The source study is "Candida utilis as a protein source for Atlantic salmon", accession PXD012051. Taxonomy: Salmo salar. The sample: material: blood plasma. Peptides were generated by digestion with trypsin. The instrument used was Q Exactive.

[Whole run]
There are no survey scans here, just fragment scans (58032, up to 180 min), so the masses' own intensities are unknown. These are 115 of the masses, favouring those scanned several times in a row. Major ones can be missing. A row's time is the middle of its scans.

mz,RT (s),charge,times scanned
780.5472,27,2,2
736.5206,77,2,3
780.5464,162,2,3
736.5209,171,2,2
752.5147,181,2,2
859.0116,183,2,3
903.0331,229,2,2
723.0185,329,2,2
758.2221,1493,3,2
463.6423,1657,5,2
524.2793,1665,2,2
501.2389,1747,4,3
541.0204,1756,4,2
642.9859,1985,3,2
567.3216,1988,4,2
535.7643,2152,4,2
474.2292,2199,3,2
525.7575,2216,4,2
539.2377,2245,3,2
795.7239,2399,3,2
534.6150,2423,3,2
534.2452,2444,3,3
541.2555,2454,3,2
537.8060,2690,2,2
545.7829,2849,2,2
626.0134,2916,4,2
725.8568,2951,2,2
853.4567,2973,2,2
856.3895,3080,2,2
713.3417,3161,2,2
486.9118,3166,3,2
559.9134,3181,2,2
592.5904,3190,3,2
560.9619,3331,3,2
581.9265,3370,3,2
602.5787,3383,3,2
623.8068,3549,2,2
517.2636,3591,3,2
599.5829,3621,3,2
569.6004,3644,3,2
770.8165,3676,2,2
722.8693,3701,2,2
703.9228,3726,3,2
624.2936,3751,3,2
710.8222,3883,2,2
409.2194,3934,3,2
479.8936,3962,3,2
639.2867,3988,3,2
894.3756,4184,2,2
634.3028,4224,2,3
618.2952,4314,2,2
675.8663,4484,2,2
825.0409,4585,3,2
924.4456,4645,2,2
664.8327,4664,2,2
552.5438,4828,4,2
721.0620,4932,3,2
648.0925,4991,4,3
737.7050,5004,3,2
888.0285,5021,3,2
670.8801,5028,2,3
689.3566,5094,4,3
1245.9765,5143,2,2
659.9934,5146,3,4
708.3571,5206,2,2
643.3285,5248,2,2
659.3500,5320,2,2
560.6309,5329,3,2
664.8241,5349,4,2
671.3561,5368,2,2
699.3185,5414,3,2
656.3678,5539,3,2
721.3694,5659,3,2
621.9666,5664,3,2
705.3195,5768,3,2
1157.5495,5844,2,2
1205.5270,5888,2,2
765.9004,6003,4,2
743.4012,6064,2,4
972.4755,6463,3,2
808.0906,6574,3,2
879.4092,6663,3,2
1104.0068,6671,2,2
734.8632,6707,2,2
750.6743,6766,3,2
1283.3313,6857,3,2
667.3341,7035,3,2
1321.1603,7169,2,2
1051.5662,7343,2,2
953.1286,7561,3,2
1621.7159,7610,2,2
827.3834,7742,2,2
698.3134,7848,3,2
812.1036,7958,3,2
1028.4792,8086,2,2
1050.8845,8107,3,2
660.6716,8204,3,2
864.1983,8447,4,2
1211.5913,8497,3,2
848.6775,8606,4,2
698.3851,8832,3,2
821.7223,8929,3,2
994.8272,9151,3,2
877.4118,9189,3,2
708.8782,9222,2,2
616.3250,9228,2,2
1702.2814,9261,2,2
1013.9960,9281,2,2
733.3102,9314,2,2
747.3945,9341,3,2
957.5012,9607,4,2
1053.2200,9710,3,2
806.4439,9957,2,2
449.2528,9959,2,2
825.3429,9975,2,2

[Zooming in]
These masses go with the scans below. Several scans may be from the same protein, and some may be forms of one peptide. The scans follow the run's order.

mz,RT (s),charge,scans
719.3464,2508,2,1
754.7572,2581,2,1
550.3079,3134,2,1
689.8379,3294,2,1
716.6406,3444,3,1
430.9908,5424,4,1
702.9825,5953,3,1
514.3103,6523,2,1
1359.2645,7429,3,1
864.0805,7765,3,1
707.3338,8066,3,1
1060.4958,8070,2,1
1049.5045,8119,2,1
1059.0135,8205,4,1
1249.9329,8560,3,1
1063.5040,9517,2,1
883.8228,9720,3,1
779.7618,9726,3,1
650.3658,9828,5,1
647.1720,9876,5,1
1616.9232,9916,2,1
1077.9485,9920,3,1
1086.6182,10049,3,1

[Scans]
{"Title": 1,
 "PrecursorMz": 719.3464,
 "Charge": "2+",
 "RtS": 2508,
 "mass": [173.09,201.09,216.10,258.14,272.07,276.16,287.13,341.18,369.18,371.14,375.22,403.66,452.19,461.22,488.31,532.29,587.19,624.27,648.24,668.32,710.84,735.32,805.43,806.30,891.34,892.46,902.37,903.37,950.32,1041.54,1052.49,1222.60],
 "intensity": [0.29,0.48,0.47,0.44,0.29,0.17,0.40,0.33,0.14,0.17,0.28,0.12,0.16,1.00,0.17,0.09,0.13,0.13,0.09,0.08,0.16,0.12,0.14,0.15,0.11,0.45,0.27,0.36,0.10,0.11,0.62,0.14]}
Peak identities: {"y2 +EK": 276.16, "y3 +V": 375.22, "y4 +L": 488.31, "y7 +SET": 805.43, "y8 +S": 892.46, "y9 +C(cam)": 1052.49, "y11 +AV": 1222.60, "b2 +QS": 216.10, "b3 +A": 287.13, "y2-18": 258.14, "b4-17": 369.18}
Interpretation: QSAVC(cam)SSETLVEK 99%
Source protein: Albumin 1 (alb1, P21848) (or a close relative)

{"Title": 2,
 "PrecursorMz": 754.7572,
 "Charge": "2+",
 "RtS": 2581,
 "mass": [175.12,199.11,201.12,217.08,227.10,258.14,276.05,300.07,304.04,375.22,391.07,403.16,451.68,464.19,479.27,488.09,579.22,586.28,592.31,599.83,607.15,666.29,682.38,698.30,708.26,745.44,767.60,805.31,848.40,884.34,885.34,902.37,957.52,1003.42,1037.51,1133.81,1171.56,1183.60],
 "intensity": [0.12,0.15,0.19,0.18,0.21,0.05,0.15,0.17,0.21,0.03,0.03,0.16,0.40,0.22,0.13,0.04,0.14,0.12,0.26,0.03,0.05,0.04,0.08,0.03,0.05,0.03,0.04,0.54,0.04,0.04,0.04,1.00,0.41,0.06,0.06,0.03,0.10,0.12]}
Peak identities: {"y1 +R": 175.12, "y3 +C(cam)E": 464.19, "y4 +D": 579.22, "y5 +E": 708.26, "y6 +P": 805.31, "y6(2+)": 403.16, "y7 +P": 902.37, "y7(2+)": 451.68, "y8 +T": 1003.42, "b2 +C(pyrocam)C(cam)": 304.04, "b3 +S": 391.07, "b5 +DT": 607.15, "y7-17": 885.34, "b4-18": 488.09, "a2": 276.05, "int. TP": 199.11, "int. DT": 217.08, "int. PE": 227.10}
Interpretation: C(pyrocam)C(cam)SDTPPEDC(cam)ER 90%
Source protein: Albumin 1 (alb1, P21848) (or a close relative)

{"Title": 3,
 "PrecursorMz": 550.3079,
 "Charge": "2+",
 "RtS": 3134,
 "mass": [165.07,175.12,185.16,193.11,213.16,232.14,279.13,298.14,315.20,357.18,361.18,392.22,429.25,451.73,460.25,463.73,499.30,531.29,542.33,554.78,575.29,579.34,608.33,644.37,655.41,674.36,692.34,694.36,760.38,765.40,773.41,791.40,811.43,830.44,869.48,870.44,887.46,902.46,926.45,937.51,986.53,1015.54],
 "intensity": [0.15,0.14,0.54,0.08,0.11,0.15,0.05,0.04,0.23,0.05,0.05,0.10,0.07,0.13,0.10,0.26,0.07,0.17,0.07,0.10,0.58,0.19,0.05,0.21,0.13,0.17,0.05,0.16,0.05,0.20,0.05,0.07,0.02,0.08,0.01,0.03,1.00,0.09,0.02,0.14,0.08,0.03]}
Peak identities: {"y1 +R": 175.12, "y2 +G": 232.14, "y3 +E": 361.18, "y4 +V": 460.25, "y5 +A": 531.29, "y6 +L": 644.37, "y7 +E": 773.41, "y8 +G": 830.44, "y9 +G": 887.46, "y10 +V": 986.53, "b2 +LV": 213.16, "a2": 185.16, "int. GGEL": 357.18}
Interpretation: LVGGELAVEGR 99%
Source protein: Galectin-3-binding protein A (LOC106613533, A0A1S3T456)

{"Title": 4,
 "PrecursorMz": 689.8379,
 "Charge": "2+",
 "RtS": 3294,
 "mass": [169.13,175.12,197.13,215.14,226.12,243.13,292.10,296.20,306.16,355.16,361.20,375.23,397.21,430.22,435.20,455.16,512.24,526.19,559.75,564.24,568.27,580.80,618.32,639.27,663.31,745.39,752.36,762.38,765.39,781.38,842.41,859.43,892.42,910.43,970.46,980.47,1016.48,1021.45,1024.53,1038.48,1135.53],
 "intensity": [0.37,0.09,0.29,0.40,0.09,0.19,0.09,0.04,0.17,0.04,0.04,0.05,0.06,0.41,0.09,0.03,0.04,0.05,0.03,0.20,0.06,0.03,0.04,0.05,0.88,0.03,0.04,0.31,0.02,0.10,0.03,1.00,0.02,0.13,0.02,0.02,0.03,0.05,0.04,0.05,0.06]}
Peak identities: {"y1 +R": 175.12, "y3 +SI": 375.23, "y5 +QD": 618.32, "y6 +Y": 781.38, "y7 +E": 910.43, "y8 +Q": 1038.48, "y9 +P": 1135.53, "y9(2+)": 568.27, "b2 +EL": 243.13, "y7-18": 892.42, "y8-17": 1021.45, "y9-17(2+)": 559.75, "a2": 215.14, "int. PQE": 355.16}
Interpretation: ELPQEYQDSIR via the M+1 peak 99%
Source protein: Galectin-3-binding protein A (LOC106613533, A0A1S3T456)

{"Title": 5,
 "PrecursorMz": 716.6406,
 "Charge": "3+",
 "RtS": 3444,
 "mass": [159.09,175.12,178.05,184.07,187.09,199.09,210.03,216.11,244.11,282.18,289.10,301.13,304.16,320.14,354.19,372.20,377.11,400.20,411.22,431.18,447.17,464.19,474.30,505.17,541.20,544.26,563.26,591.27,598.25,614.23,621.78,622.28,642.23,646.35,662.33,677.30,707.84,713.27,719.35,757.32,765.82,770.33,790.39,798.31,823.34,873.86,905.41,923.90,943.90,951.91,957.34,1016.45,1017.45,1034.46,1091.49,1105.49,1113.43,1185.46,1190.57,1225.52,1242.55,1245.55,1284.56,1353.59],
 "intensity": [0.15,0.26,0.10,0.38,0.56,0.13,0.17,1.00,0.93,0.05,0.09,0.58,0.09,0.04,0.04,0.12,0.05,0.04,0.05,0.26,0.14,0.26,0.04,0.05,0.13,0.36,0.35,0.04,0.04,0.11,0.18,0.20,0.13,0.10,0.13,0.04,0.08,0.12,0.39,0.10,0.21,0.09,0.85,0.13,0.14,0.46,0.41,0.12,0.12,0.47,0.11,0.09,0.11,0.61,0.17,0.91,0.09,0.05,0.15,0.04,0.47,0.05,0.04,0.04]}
Peak identities: {"y1 +R": 175.12, "y2 +E": 304.16, "y3 +C(cam)": 464.19, "y4 +V": 563.26, "y5 +V": 662.33, "y6 +G": 719.35, "y7 +A": 790.39, "y8 +D": 905.41, "y9 +E": 1034.46, "y10 +A": 1105.49, "y11 +H": 1242.55, "y11(2+)": 621.78, "y13(2+) +C(cam)Q": 765.82, "y14(2+) +D": 823.34, "y15(2+) +T": 873.86, "y17(2+) +GV": 951.91, "b2 +GW": 244.11, "b3 +G": 301.13, "b4 +V": 400.20, "y3-17": 447.17, "y9-18": 1016.45, "y11-17": 1225.52, "y12-17": 1353.59, "y12-17(2+)": 677.30, "y13-17(2+)": 757.32, "a2": 216.11, "a4": 372.20, "int. C(cam)Q": 289.10, "int. TDC(cam)": 377.11, "int. TDC(cam)Q": 505.17, "immonium W": 159.09, "y11(2+) 13C": 622.28, "y9-18 13C": 1017.45}
Interpretation: GWGVTDC(cam)QHAEDAGVVC(cam)ER via the M+2 peak 99%
Source protein: Galectin-3-binding protein A (LOC106613533, A0A1S3T456)

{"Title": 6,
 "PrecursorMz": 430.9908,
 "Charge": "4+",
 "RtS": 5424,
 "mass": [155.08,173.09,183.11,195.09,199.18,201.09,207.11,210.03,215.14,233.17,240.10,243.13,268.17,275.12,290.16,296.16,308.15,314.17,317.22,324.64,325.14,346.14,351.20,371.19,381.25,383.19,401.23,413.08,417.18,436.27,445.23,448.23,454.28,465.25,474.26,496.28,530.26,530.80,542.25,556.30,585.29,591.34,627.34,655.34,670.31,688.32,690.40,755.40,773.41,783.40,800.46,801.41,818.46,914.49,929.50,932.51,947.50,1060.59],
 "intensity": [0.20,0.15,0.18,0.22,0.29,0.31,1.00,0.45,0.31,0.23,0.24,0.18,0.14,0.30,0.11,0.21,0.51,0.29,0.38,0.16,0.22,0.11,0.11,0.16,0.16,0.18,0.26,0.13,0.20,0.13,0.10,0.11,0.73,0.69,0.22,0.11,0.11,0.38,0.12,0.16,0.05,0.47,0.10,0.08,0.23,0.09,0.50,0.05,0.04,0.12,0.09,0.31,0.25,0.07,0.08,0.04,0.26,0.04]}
Peak identities: {"y3 +GIK": 317.22, "y4 +H": 454.28, "y5 +H": 591.34, "y6 +V": 690.40, "y7 +Q": 818.46, "y8 +E": 947.50, "y8(2+)": 474.26, "y9 +L": 1060.59, "y9(2+)": 530.80, "b2 +EA": 201.09, "b3 +L": 314.17, "y4-18": 436.27, "y7-17(2+)": 401.23, "y8-18": 929.50, "y8-18(2+)": 465.25, "b3-18": 296.16, "b5-18": 496.28, "a2": 173.09, "int. HG": 195.09, "int. LE-28": 215.14, "int. LE": 243.13, "int. HH": 275.12, "int. LEQ": 371.19, "int. HHGI": 445.23}
Interpretation: EALISFLEQVHHGIK 99%
Source protein: Carboxypeptidase N catalytic chain isoform X1 (cpn1, A0ABM3DG83)

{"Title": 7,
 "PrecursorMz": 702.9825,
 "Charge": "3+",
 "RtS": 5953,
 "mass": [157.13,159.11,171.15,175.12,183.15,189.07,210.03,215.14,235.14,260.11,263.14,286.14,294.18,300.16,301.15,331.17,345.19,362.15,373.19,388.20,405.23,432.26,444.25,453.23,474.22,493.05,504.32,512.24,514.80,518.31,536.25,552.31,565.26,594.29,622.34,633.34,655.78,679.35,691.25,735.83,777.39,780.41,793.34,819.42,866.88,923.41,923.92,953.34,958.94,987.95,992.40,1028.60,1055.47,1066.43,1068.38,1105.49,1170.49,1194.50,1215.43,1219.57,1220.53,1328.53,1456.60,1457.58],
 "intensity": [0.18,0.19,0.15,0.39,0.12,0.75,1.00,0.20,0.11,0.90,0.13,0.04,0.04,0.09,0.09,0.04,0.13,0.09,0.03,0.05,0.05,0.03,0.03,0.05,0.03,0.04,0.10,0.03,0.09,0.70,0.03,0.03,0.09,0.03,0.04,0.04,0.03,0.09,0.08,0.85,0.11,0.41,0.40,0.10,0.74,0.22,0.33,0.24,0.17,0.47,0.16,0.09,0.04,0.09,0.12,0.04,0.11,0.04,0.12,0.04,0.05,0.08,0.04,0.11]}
Peak identities: {"y1 +R": 175.12, "y3 +MV": 405.23, "y4 +I": 518.31, "y5 +D": 633.34, "y6 +F": 780.41, "y8 +C(cam)D": 1055.47, "y9 +D": 1170.49, "y12(2+) +SGR": 735.83, "y13(2+) +D": 793.34, "y14(2+) +F": 866.88, "y15(2+) +L": 923.41, "y16(2+) +A": 958.94, "b2 +MG": 189.07, "b3 +A": 260.11, "b4 +L": 373.19, "y3-17": 388.20, "a4": 345.19, "y15(2+) 13C": 923.92}
Interpretation: MGALFDSGRDC(cam)DFDIMVR via the M+2 peak 99%
Source protein: Galectin-3-binding protein A (LOC106613533, A0A1S3T456)

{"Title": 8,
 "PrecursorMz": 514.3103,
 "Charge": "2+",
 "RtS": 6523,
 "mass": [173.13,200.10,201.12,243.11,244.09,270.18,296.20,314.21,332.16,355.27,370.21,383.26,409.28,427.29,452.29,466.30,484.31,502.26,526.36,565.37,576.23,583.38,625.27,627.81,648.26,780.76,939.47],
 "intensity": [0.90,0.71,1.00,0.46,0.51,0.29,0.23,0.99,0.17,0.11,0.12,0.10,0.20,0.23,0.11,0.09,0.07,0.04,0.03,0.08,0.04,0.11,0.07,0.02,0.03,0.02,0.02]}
Peak identities: {"y3 +AQN": 332.16, "y5 +GL": 502.26, "b2 +SL": 201.12, "b3 +I": 314.21, "b4 +L": 427.29, "b5 +V": 526.36, "b6 +G": 583.38, "y2-18": 243.11, "y2-17": 244.09, "b3-18": 296.20, "b4-18": 409.28, "b6-18": 565.37, "a2": 173.13, "int. AQ": 200.10, "int. LVG": 270.18, "int. GLAQ": 370.21, "int. ILVG": 383.26}
Interpretation: SLILVGLAQN 99%
Source protein: Albumin 1 (alb1, P21848) (or a close relative)

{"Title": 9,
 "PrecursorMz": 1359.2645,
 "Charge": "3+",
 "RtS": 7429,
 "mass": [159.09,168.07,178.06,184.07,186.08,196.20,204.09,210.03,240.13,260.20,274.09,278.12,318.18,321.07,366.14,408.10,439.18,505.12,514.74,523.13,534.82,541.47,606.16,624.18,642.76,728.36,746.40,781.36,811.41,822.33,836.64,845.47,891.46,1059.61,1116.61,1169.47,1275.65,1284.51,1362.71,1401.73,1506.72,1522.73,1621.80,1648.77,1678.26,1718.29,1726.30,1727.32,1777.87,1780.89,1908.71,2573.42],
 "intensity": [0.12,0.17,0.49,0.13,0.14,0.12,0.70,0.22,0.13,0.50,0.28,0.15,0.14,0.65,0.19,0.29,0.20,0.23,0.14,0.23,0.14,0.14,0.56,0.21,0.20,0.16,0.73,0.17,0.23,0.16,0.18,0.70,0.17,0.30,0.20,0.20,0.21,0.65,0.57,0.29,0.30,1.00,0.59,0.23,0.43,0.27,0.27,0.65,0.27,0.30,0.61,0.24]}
Peak identities: {"y2 +LK": 260.20, "y6": 746.40, "y7 +V": 845.47, "y9 +TL": 1059.61, "y12 +SSE": 1362.71, "y13 +C(cam)": 1522.73, "y14 +V": 1621.80, "y14(2+)": 811.41, "y30(2+)": 1726.30, "b2 +C(cam)C(cam)": 321.07, "b3 +S": 408.10, "b4 +D": 523.13, "b5 +T": 624.18, "b4-18": 505.12, "b5-18": 606.16, "int. PPED": 439.18}
Interpretation: C(cam)C(cam)SDTPPEDC(cam)ERDVADLFQSAVC(cam)SSETLVEKNDLK via the M+1 peak 90%
Source protein: Albumin 1 (alb1, P21848) (or a close relative)

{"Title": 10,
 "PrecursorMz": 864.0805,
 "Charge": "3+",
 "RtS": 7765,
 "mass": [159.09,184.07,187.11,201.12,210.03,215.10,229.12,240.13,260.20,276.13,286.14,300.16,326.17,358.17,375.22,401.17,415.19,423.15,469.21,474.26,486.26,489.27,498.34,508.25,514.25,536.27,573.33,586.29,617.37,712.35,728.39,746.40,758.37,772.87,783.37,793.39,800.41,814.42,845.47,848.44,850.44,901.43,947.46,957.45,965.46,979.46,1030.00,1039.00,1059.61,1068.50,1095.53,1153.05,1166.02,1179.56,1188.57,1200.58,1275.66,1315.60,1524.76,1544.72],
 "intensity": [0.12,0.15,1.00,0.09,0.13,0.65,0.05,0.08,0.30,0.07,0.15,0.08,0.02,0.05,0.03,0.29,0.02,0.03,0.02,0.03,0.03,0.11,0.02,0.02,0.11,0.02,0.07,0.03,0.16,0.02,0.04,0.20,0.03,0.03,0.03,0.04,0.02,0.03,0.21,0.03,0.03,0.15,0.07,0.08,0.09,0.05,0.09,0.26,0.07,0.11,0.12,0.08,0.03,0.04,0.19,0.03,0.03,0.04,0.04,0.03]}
Peak identities: {"y2 +LK": 260.20, "y3 +D": 375.22, "y4 +N": 489.27, "y5 +K": 617.37, "y6 +E": 746.40, "y7 +V": 845.47, "y9 +TL": 1059.61, "y13": 1544.72, "y13(2+)": 772.87, "y16(2+) +SAV": 901.43, "y17(2+) +Q": 965.46, "y18(2+) +F": 1039.00, "y19(2+) +L": 1095.53, "y20(2+) +D": 1153.05, "y21(2+) +A": 1188.57, "b2 +DV": 215.10, "b3 +A": 286.14, "b4 +D": 401.17, "b5 +L": 514.25, "b9": 947.46, "b21(2+)": 1166.02, "y6-18": 728.39, "y18-18(2+)": 1030.00, "y21-18(2+)": 1179.56, "a2": 187.11, "a5": 486.26, "int. DL-28": 201.12, "int. DL": 229.12, "int. FQ": 276.13, "int. ADL": 300.16, "int. KND": 358.17}
Interpretation: DVADLFQSAVC(cam)SSETLVEKNDLK + a sodium ion in place of a proton (+21.982 Da) (site open) 90%
Source protein: Albumin 1 (alb1, P21848) (or a close relative)

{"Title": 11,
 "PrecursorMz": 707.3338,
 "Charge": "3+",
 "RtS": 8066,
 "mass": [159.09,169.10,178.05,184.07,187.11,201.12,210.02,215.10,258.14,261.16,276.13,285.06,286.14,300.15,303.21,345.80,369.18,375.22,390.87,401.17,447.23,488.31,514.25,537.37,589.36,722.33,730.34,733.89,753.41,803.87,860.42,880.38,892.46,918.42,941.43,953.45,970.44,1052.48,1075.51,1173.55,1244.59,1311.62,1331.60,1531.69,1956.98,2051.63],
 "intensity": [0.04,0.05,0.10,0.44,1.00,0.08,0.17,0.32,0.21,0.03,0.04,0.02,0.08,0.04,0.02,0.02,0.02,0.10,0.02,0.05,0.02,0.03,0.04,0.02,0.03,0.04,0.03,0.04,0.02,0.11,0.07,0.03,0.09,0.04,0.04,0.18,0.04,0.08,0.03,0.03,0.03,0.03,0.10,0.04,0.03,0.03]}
Peak identities: nothing assigned
Interpretation: none found

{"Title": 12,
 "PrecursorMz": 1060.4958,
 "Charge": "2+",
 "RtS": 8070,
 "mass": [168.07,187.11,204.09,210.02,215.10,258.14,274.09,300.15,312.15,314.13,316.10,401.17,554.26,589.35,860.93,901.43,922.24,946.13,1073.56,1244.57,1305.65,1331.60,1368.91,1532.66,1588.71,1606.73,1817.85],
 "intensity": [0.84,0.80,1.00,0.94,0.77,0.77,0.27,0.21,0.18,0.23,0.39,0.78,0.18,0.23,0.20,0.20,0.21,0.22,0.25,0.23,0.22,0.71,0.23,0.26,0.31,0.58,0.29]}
Peak identities: {"y5": 589.35, "y11": 1244.57, "y12 +S": 1331.60, "y14 +FQ": 1606.73, "b2 +DV": 215.10, "b4 +AD": 401.17, "y14-18": 1588.71, "a2": 187.11, "a3": 258.14, "int. ADL": 300.15}
Interpretation: DVADLFQSAVC(cam)SSETLVEK, carrying a sodium ion in place of a proton (+21.982 Da) at an undetermined site 40%
Source protein: Albumin 1 (alb1, P21848) (or a close relative), if the peptide is right

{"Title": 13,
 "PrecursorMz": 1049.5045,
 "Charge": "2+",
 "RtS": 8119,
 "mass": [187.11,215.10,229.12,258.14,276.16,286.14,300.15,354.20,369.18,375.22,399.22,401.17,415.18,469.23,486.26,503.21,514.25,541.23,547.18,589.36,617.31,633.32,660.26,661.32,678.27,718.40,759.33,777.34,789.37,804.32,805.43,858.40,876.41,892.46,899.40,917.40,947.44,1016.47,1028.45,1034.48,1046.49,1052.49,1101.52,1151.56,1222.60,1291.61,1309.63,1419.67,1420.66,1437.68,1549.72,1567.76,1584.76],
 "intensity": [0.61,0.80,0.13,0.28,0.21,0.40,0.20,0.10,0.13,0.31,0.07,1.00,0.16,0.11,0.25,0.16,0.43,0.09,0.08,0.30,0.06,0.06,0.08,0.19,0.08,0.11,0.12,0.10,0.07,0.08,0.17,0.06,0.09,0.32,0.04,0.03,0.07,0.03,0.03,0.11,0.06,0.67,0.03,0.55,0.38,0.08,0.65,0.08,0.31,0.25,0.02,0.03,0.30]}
Compared with scan 1, this peptide measures about 660.32 Da heavier. Shared peaks include scan 1's y2, y3, y7, y8, y9 and y11. Moved by the same mass: that scan's b2 to 876.41 (b8 here), b3 to 947.44 (b9 here).
Peak identities: {"y2 +EK": 276.16, "y3 +V": 375.22, "y5 +TL": 589.36, "y6 +E": 718.40, "y7 +S": 805.43, "y8 +S": 892.46, "y9 +C(cam)": 1052.49, "y10 +V": 1151.56, "y11 +A": 1222.60, "y12 +S": 1309.63, "y13 +Q": 1437.68, "y14 +F": 1584.76, "b2 +DV": 215.10, "b3 +A": 286.14, "b4 +D": 401.17, "b5 +L": 514.25, "b6 +F": 661.32, "b7 +Q": 789.37, "b8 +S": 876.41, "b9 +A": 947.44, "y9-18": 1034.48, "y12-18": 1291.61, "y13-18": 1419.67, "y13-17": 1420.66, "b8-18": 858.40, "a2": 187.11, "a3": 258.14, "a5": 486.26, "a6": 633.32, "int. DL": 229.12, "int. ADL": 300.15, "int. VADL": 399.22}
Interpretation: DVADLFQSAVC(cam)SSETLVEK 99%
Source protein: Albumin 1 (alb1, P21848) (or a close relative)

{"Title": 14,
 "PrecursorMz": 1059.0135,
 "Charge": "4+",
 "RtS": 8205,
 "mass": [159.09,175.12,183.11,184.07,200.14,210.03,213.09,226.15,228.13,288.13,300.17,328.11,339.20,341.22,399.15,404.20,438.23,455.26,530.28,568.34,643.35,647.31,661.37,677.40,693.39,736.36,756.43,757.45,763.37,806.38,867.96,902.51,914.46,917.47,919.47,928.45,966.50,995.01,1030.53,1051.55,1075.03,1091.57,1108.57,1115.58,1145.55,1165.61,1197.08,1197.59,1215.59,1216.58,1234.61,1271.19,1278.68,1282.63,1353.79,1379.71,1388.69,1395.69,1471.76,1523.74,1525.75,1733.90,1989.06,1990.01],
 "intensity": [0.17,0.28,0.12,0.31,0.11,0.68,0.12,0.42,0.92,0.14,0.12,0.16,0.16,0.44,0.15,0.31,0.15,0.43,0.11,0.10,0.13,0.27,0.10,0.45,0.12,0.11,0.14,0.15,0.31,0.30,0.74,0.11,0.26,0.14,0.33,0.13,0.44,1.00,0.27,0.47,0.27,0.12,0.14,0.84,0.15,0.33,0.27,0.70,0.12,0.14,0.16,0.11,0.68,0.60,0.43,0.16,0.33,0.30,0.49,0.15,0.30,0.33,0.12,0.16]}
Peak identities: {"y1 +R": 175.12, "y6": 806.38, "y7 +L": 919.47, "y9 +PV": 1115.58, "y12 +TGD": 1388.69, "y13 +H": 1525.75, "y13(2+)": 763.37, "y21(2+)": 1234.61, "b5": 661.37, "b4-18": 530.28, "b5-18": 643.35, "b6-18": 756.43, "immonium W": 159.09}
Interpretation: LFTWLLPDDASFQTQTSLYEYSVHTGDPVLQETC(cam)LR via the M+2 peak 55%
Source protein: Galectin-3-binding protein A (LOC106613533, A0A1S3T456), if the peptide is right

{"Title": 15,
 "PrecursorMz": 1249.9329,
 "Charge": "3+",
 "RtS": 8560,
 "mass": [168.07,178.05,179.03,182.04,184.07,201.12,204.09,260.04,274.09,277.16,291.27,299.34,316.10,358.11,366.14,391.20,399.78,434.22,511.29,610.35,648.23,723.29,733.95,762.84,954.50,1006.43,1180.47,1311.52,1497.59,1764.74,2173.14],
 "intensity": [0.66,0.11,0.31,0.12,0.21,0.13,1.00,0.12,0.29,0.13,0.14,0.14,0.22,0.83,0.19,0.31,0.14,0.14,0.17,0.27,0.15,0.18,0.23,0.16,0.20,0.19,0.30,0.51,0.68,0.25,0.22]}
Peak identities: {"y4": 434.22, "y6 +C(cam)E": 723.29, "y10": 1180.47, "y11 +M": 1311.52, "y12 +W": 1497.59, "y15 +GPI": 1764.74, "b2 +YL": 277.16, "b3 +N": 391.20, "int. PGALTA": 511.29}
Interpretation: YLNYPGALTAVVGGIYGQGSGPIWMDDLNC(cam)EGTEK via the M+2 peak 60%
Source protein: Galectin-3-binding protein A (LOC106613533, A0A1S3T456), if the peptide is right

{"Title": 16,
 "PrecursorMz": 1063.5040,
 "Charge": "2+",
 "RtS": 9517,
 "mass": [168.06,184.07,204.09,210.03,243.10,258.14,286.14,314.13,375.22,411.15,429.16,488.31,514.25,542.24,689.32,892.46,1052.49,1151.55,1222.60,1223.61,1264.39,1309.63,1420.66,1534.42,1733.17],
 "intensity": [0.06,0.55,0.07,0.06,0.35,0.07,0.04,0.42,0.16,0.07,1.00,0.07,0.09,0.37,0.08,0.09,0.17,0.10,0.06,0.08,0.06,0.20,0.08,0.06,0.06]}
Relative to scan 13, the neutral mass is about 28.00 Da heavier. Recurring here: scan 13's y3, y8, y9, y10, y11 and y12. Shifted by that mass: scan 13's b2 to 243.10, b3 to 314.13, b4 to 429.16, b5 to 542.24, b6 to 689.32.
Peak identities: {"y3 +VEK": 375.22, "y4 +L": 488.31, "y8": 892.46, "y9 +C(cam)": 1052.49, "y10 +V": 1151.55, "y11 +A": 1222.60, "y12 +S": 1309.63, "b2 +(fo)-DV": 243.10, "b3 +A": 314.13, "b4 +D": 429.16, "b5 +L": 542.24, "b6 +F": 689.32, "y2-18": 258.14, "y13-17": 1420.66, "b4-18": 411.15, "a3": 286.14, "a5": 514.25, "y11 13C": 1223.61}
Interpretation: (fo)-DVADLFQSAVC(cam)SSETLVEK 90%
Source protein: Albumin 1 (alb1, P21848) (or a close relative)

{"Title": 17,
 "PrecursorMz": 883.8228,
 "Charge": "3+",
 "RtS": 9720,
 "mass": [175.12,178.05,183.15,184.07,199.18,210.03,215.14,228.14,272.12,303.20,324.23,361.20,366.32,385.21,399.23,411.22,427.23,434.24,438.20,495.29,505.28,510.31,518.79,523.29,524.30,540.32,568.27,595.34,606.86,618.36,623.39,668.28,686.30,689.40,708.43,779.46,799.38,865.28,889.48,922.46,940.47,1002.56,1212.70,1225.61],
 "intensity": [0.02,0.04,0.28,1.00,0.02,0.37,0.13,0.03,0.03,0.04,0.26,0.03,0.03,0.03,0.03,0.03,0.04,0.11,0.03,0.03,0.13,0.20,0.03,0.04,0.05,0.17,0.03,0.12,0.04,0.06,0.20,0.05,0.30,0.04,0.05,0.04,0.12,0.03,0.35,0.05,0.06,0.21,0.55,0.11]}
Peak identities: {"y3 +GVK": 303.20, "y4 +M": 434.24, "y5 +A": 505.28, "y6 +L": 618.36, "y7 +A": 689.40, "y9 +AE": 889.48, "y10 +I": 1002.56, "y12 +PL": 1212.70, "y12(2+)": 606.86, "b4": 427.23, "b5 +L": 540.32, "b9": 940.47, "b12 +LGD": 1225.61, "b5-17": 523.29, "b9-18": 922.46, "int. AEA": 272.12, "int. PLI": 324.23, "int. GDLV": 385.21, "int. PLIAE": 524.30, "int. PLIAEA": 595.34}
Interpretation: LAQNLPDSTLGDLVPLIAEALAMGVK 90%
Source protein: Albumin 1 (alb1, P21848) (or a close relative)

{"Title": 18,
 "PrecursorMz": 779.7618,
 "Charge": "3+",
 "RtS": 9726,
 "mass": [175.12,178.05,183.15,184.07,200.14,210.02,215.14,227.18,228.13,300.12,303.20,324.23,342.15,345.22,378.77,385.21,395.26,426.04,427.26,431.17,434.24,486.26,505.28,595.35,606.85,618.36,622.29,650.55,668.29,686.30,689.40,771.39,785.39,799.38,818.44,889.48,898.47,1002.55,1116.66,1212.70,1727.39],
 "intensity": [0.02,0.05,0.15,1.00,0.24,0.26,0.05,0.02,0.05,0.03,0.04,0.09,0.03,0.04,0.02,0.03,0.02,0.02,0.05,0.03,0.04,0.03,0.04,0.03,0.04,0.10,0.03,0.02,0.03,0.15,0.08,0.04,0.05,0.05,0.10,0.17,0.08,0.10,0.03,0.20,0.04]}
Relative to scan 17, the neutral mass is about 312.18 Da lighter. Recurring here: that scan's y4, y5, y6, y7, y9, y10, y12 and y12(2+). Moved by the same mass: that scan's b5 to 228.13 (b2 here).
Peak identities: {"y3 +GVK": 303.20, "y4 +M": 434.24, "y5 +A": 505.28, "y6 +L": 618.36, "y7 +A": 689.40, "y8 +E": 818.44, "y9 +A": 889.48, "y10 +I": 1002.55, "y12 +PL": 1212.70, "y12(2+)": 606.85, "b2 +NL": 228.13, "a2": 200.14, "int. PDS": 300.12, "int. PLI": 324.23, "int. GDLV": 385.21, "int. PLIA": 395.26}
Interpretation: NLPDSTLGDLVPLIAEALAMGVK 90%
Source protein: Albumin 1 (alb1, P21848) (or a close relative)

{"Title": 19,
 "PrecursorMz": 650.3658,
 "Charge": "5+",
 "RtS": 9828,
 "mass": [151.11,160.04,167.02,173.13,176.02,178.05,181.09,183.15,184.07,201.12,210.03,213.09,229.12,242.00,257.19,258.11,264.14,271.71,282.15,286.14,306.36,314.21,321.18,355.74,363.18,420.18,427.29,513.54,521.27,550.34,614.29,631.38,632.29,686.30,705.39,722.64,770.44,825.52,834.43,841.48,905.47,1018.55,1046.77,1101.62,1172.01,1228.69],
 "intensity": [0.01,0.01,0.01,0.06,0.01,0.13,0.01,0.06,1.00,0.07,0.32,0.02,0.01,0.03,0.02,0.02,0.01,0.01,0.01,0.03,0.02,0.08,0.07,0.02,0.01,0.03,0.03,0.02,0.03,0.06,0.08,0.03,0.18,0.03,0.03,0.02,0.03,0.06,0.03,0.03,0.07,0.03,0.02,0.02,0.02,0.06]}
Compared with scan 8, the neutral mass is about 2220.19 Da heavier. Recurring here: scan 8's b2, b3 and b4.
Peak identities: {"y5": 521.27, "y7 +AL": 705.39, "y8 +E": 834.43, "y9 +A": 905.47, "y10 +I": 1018.55, "y12 +PL": 1228.69, "b2 +SL": 201.12, "b3 +I": 314.21, "b4 +L": 427.29, "y8-64": 770.44, "y9-64": 841.48, "a2": 173.13}
Interpretation: SLILVGLAQNLPDSTLGDLVPLIAEALAM(ox)GVK 90%
Source protein: Albumin 1 (alb1, P21848) (or a close relative)

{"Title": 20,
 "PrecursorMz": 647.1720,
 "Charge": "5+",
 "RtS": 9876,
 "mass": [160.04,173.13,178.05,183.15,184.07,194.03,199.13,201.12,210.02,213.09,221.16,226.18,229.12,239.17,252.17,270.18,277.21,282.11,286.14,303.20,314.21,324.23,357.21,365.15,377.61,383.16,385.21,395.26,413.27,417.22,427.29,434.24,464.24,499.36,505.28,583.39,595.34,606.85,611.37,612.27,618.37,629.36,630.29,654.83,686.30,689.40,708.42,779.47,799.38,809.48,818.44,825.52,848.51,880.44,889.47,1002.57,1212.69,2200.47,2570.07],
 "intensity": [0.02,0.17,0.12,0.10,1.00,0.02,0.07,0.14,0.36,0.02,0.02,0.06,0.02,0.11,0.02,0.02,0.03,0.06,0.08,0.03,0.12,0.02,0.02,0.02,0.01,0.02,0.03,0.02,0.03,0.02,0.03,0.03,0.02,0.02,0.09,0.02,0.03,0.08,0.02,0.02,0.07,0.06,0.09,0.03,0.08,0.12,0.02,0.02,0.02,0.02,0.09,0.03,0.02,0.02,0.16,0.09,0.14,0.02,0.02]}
Compared with scan 19, this peptide measures about 15.97 Da lighter. Recurring here: that scan's b2, b3 and b4. Moved by the same mass: scan 19's y10 to 1002.57.
Peak identities: {"y3 +GVK": 303.20, "y4 +M": 434.24, "y5 +A": 505.28, "y6 +L": 618.37, "y7 +A": 689.40, "y8 +E": 818.44, "y9 +A": 889.47, "y10 +I": 1002.57, "y12 +PL": 1212.69, "y12(2+)": 606.85, "b2 +SL": 201.12, "b3 +I": 314.21, "b4 +L": 427.29, "b6 +VG": 583.39, "y4-17": 417.22, "a2": 173.13, "int. LGD": 286.14, "int. PLI": 324.23, "int. GDLV": 385.21, "int. PLIA": 395.26, "int. PLIAEA": 595.34}
Interpretation: SLILVGLAQNLPDSTLGDLVPLIAEALAMGVK 90%
Source protein: Albumin 1 (alb1, P21848) (or a close relative)

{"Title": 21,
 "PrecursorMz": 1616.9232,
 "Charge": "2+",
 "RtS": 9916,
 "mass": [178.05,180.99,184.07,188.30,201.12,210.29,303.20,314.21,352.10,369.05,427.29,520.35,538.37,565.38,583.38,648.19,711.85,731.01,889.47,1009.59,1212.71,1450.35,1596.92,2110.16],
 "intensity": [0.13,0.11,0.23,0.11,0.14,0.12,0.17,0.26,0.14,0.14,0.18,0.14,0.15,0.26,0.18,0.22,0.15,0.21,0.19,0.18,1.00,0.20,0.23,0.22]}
Peak identities: {"y3 +GVK": 303.20, "y9": 889.47, "y12 +PLI": 1212.71, "y16": 1596.92, "y21": 2110.16, "b2 +SL": 201.12, "b3 +I": 314.21, "b4 +L": 427.29, "b6 +VG": 583.38, "b10": 1009.59, "b6-18": 565.38}
Interpretation: SLILVGLAQNLPDSTLGDLVPLIAEALAMGVK via the M+1 peak 90%
Source protein: Albumin 1 (alb1, P21848) (or a close relative)

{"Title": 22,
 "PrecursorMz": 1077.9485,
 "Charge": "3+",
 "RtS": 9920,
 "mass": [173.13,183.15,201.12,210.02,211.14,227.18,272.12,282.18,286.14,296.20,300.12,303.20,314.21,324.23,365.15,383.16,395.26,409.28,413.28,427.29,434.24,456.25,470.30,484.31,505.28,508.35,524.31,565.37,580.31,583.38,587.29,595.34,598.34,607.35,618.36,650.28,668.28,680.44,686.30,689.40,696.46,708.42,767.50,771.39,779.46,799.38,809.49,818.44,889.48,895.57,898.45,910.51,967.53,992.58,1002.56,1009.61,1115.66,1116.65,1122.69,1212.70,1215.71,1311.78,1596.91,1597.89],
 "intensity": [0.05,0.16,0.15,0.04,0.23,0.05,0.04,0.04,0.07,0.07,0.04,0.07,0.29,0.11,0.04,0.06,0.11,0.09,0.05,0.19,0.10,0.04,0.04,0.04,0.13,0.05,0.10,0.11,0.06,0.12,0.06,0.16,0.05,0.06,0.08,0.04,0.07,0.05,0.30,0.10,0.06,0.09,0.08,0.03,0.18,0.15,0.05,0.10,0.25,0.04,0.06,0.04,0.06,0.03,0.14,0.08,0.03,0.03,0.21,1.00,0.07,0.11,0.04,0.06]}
The same neutral mass as scan 20, in a different charge state. Recurring here: scan 20's y4, y5, y6, y7, y8, y9, y10 and y12.
Peak identities: {"y3 +GVK": 303.20, "y4 +M": 434.24, "y5 +A": 505.28, "y6 +L": 618.36, "y7 +A": 689.40, "y8 +E": 818.44, "y9 +A": 889.48, "y10 +I": 1002.56, "y11 +L": 1115.66, "y12 +P": 1212.70, "y13 +V": 1311.78, "y16 +GDL": 1596.91, "b2 +SL": 201.12, "b3 +I": 314.21, "b4 +L": 427.29, "b6 +VG": 583.38, "b7 +L": 696.46, "b8 +A": 767.50, "b9 +Q": 895.57, "b10 +N": 1009.61, "b11 +L": 1122.69, "y12-17(2+)": 598.34, "b3-18": 296.20, "b4-18": 409.28, "b5-18": 508.35, "b6-18": 565.37, "b10-17": 992.58, "a2": 173.13, "int. LP-28": 183.15, "int. LP": 211.14, "int. LI": 227.18, "int. AEA": 272.12, "int. LGD": 286.14, "int. PDS": 300.12, "int. PLI": 324.23, "int. PLIA": 395.26, "int. PLIAE": 524.31, "int. PLIAEA": 595.34}
Interpretation: SLILVGLAQNLPDSTLGDLVPLIAEALAMGVK 99%
Source protein: Albumin 1 (alb1, P21848) (or a close relative)

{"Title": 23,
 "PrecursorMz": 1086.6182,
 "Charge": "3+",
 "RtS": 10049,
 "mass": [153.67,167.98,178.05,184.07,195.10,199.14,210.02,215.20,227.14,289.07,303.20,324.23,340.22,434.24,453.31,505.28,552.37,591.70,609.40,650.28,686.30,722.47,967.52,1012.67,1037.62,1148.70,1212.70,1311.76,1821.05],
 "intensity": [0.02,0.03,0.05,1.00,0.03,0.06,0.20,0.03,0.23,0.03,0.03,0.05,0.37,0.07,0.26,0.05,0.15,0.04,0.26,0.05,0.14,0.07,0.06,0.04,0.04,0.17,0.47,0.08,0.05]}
Peak identities: {"y3 +GVK": 303.20, "y4 +M": 434.24, "y5 +A": 505.28, "y12": 1212.70, "y13 +V": 1311.76, "b2 +(+26)-SL": 227.14, "b3 +I": 340.22, "b4 +L": 453.31, "b5 +V": 552.37, "b6 +G": 609.40, "b7 +L": 722.47, "b11": 1148.70, "a2": 199.14, "int. PLI": 324.23}
Interpretation: (+26)-SLILVGLAQNLPDSTLGDLVPLIAEALAMGVK 40%
Source protein: Albumin 1 (alb1, P21848) (or a close relative), if the peptide is right

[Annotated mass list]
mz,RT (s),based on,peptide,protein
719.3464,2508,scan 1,QSAVC(cam)SSETLVEK,alb1 (or a close relative)
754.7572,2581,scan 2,C(pyrocam)C(cam)SDTPPEDC(cam)ER,alb1 (or a close relative)
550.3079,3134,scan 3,LVGGELAVEGR,Galectin-3-binding protein A (A0A1S3T456)
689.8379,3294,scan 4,ELPQEYQDSIR via the M+1 peak,Galectin-3-binding protein A (A0A1S3T456)
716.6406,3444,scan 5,GWGVTDC(cam)QHAEDAGVVC(cam)ER via the M+2 peak,Galectin-3-binding protein A (A0A1S3T456)
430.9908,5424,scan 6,EALISFLEQVHHGIK,cpn1
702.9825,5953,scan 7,MGALFDSGRDC(cam)DFDIMVR via the M+2 peak,Galectin-3-binding protein A (A0A1S3T456)
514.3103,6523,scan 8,SLILVGLAQN,alb1 (or a close relative)
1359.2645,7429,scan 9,C(cam)C(cam)SDTPPEDC(cam)ERDVADLFQSAVC(cam)SSETLVEKNDLK via the M+1 peak,alb1 (or a close relative)
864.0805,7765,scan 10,"DVADLFQSAVC(cam)SSETLVEKNDLK and a sodium ion in place of a proton (+21.982 Da), position not fixed by the fragments",alb1 (or a close relative)
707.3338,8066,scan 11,unknown,-
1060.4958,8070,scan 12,DVADLFQSAVC(cam)SSETLVEK with a sodium ion in place of a proton (+21.982 Da); the site is not settled (only a guess),"alb1 (or a close relative), if the peptide is right"
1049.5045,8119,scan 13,DVADLFQSAVC(cam)SSETLVEK,alb1 (or a close relative)
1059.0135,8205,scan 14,LFTWLLPDDASFQTQTSLYEYSVHTGDPVLQETC(cam)LR via the M+2 peak (uncertain),"Galectin-3-binding protein A (A0A1S3T456), if the peptide is right"
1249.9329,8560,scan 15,YLNYPGALTAVVGGIYGQGSGPIWMDDLNC(cam)EGTEK via the M+2 peak (uncertain),"Galectin-3-binding protein A (A0A1S3T456), if the peptide is right"
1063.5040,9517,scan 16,(fo)-DVADLFQSAVC(cam)SSETLVEK,alb1 (or a close relative)
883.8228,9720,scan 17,LAQNLPDSTLGDLVPLIAEALAMGVK,alb1 (or a close relative)
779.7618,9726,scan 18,NLPDSTLGDLVPLIAEALAMGVK,alb1 (or a close relative)
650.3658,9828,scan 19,SLILVGLAQNLPDSTLGDLVPLIAEALAM(ox)GVK,alb1 (or a close relative)
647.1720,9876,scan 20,SLILVGLAQNLPDSTLGDLVPLIAEALAMGVK,alb1 (or a close relative)
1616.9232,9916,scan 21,SLILVGLAQNLPDSTLGDLVPLIAEALAMGVK via the M+1 peak,alb1 (or a close relative)
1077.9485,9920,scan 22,SLILVGLAQNLPDSTLGDLVPLIAEALAMGVK,alb1 (or a close relative)
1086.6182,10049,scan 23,(+26)-SLILVGLAQNLPDSTLGDLVPLIAEALAMGVK (only a guess),"alb1 (or a close relative), if the peptide is right"

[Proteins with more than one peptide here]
- Scans 1, 2, 8, 9, 10, 13, 16, 17, 18, 19, 20, 21 and 22: 9 peptides of Albumin 1 (alb1, P21848). These scans cover residues 39-105 of its 608 residues. Each could also come from a close relative. Scans 12 and 23 may belong here too.
- Scans 3, 4, 5 and 7: 4 peptides of Galectin-3-binding protein A (LOC106613533, A0A1S3T456). These scans cover residues 29-39, 110-128, 150-167 and 507-517 of its 584 residues. Scans 14 and 15 may belong here too.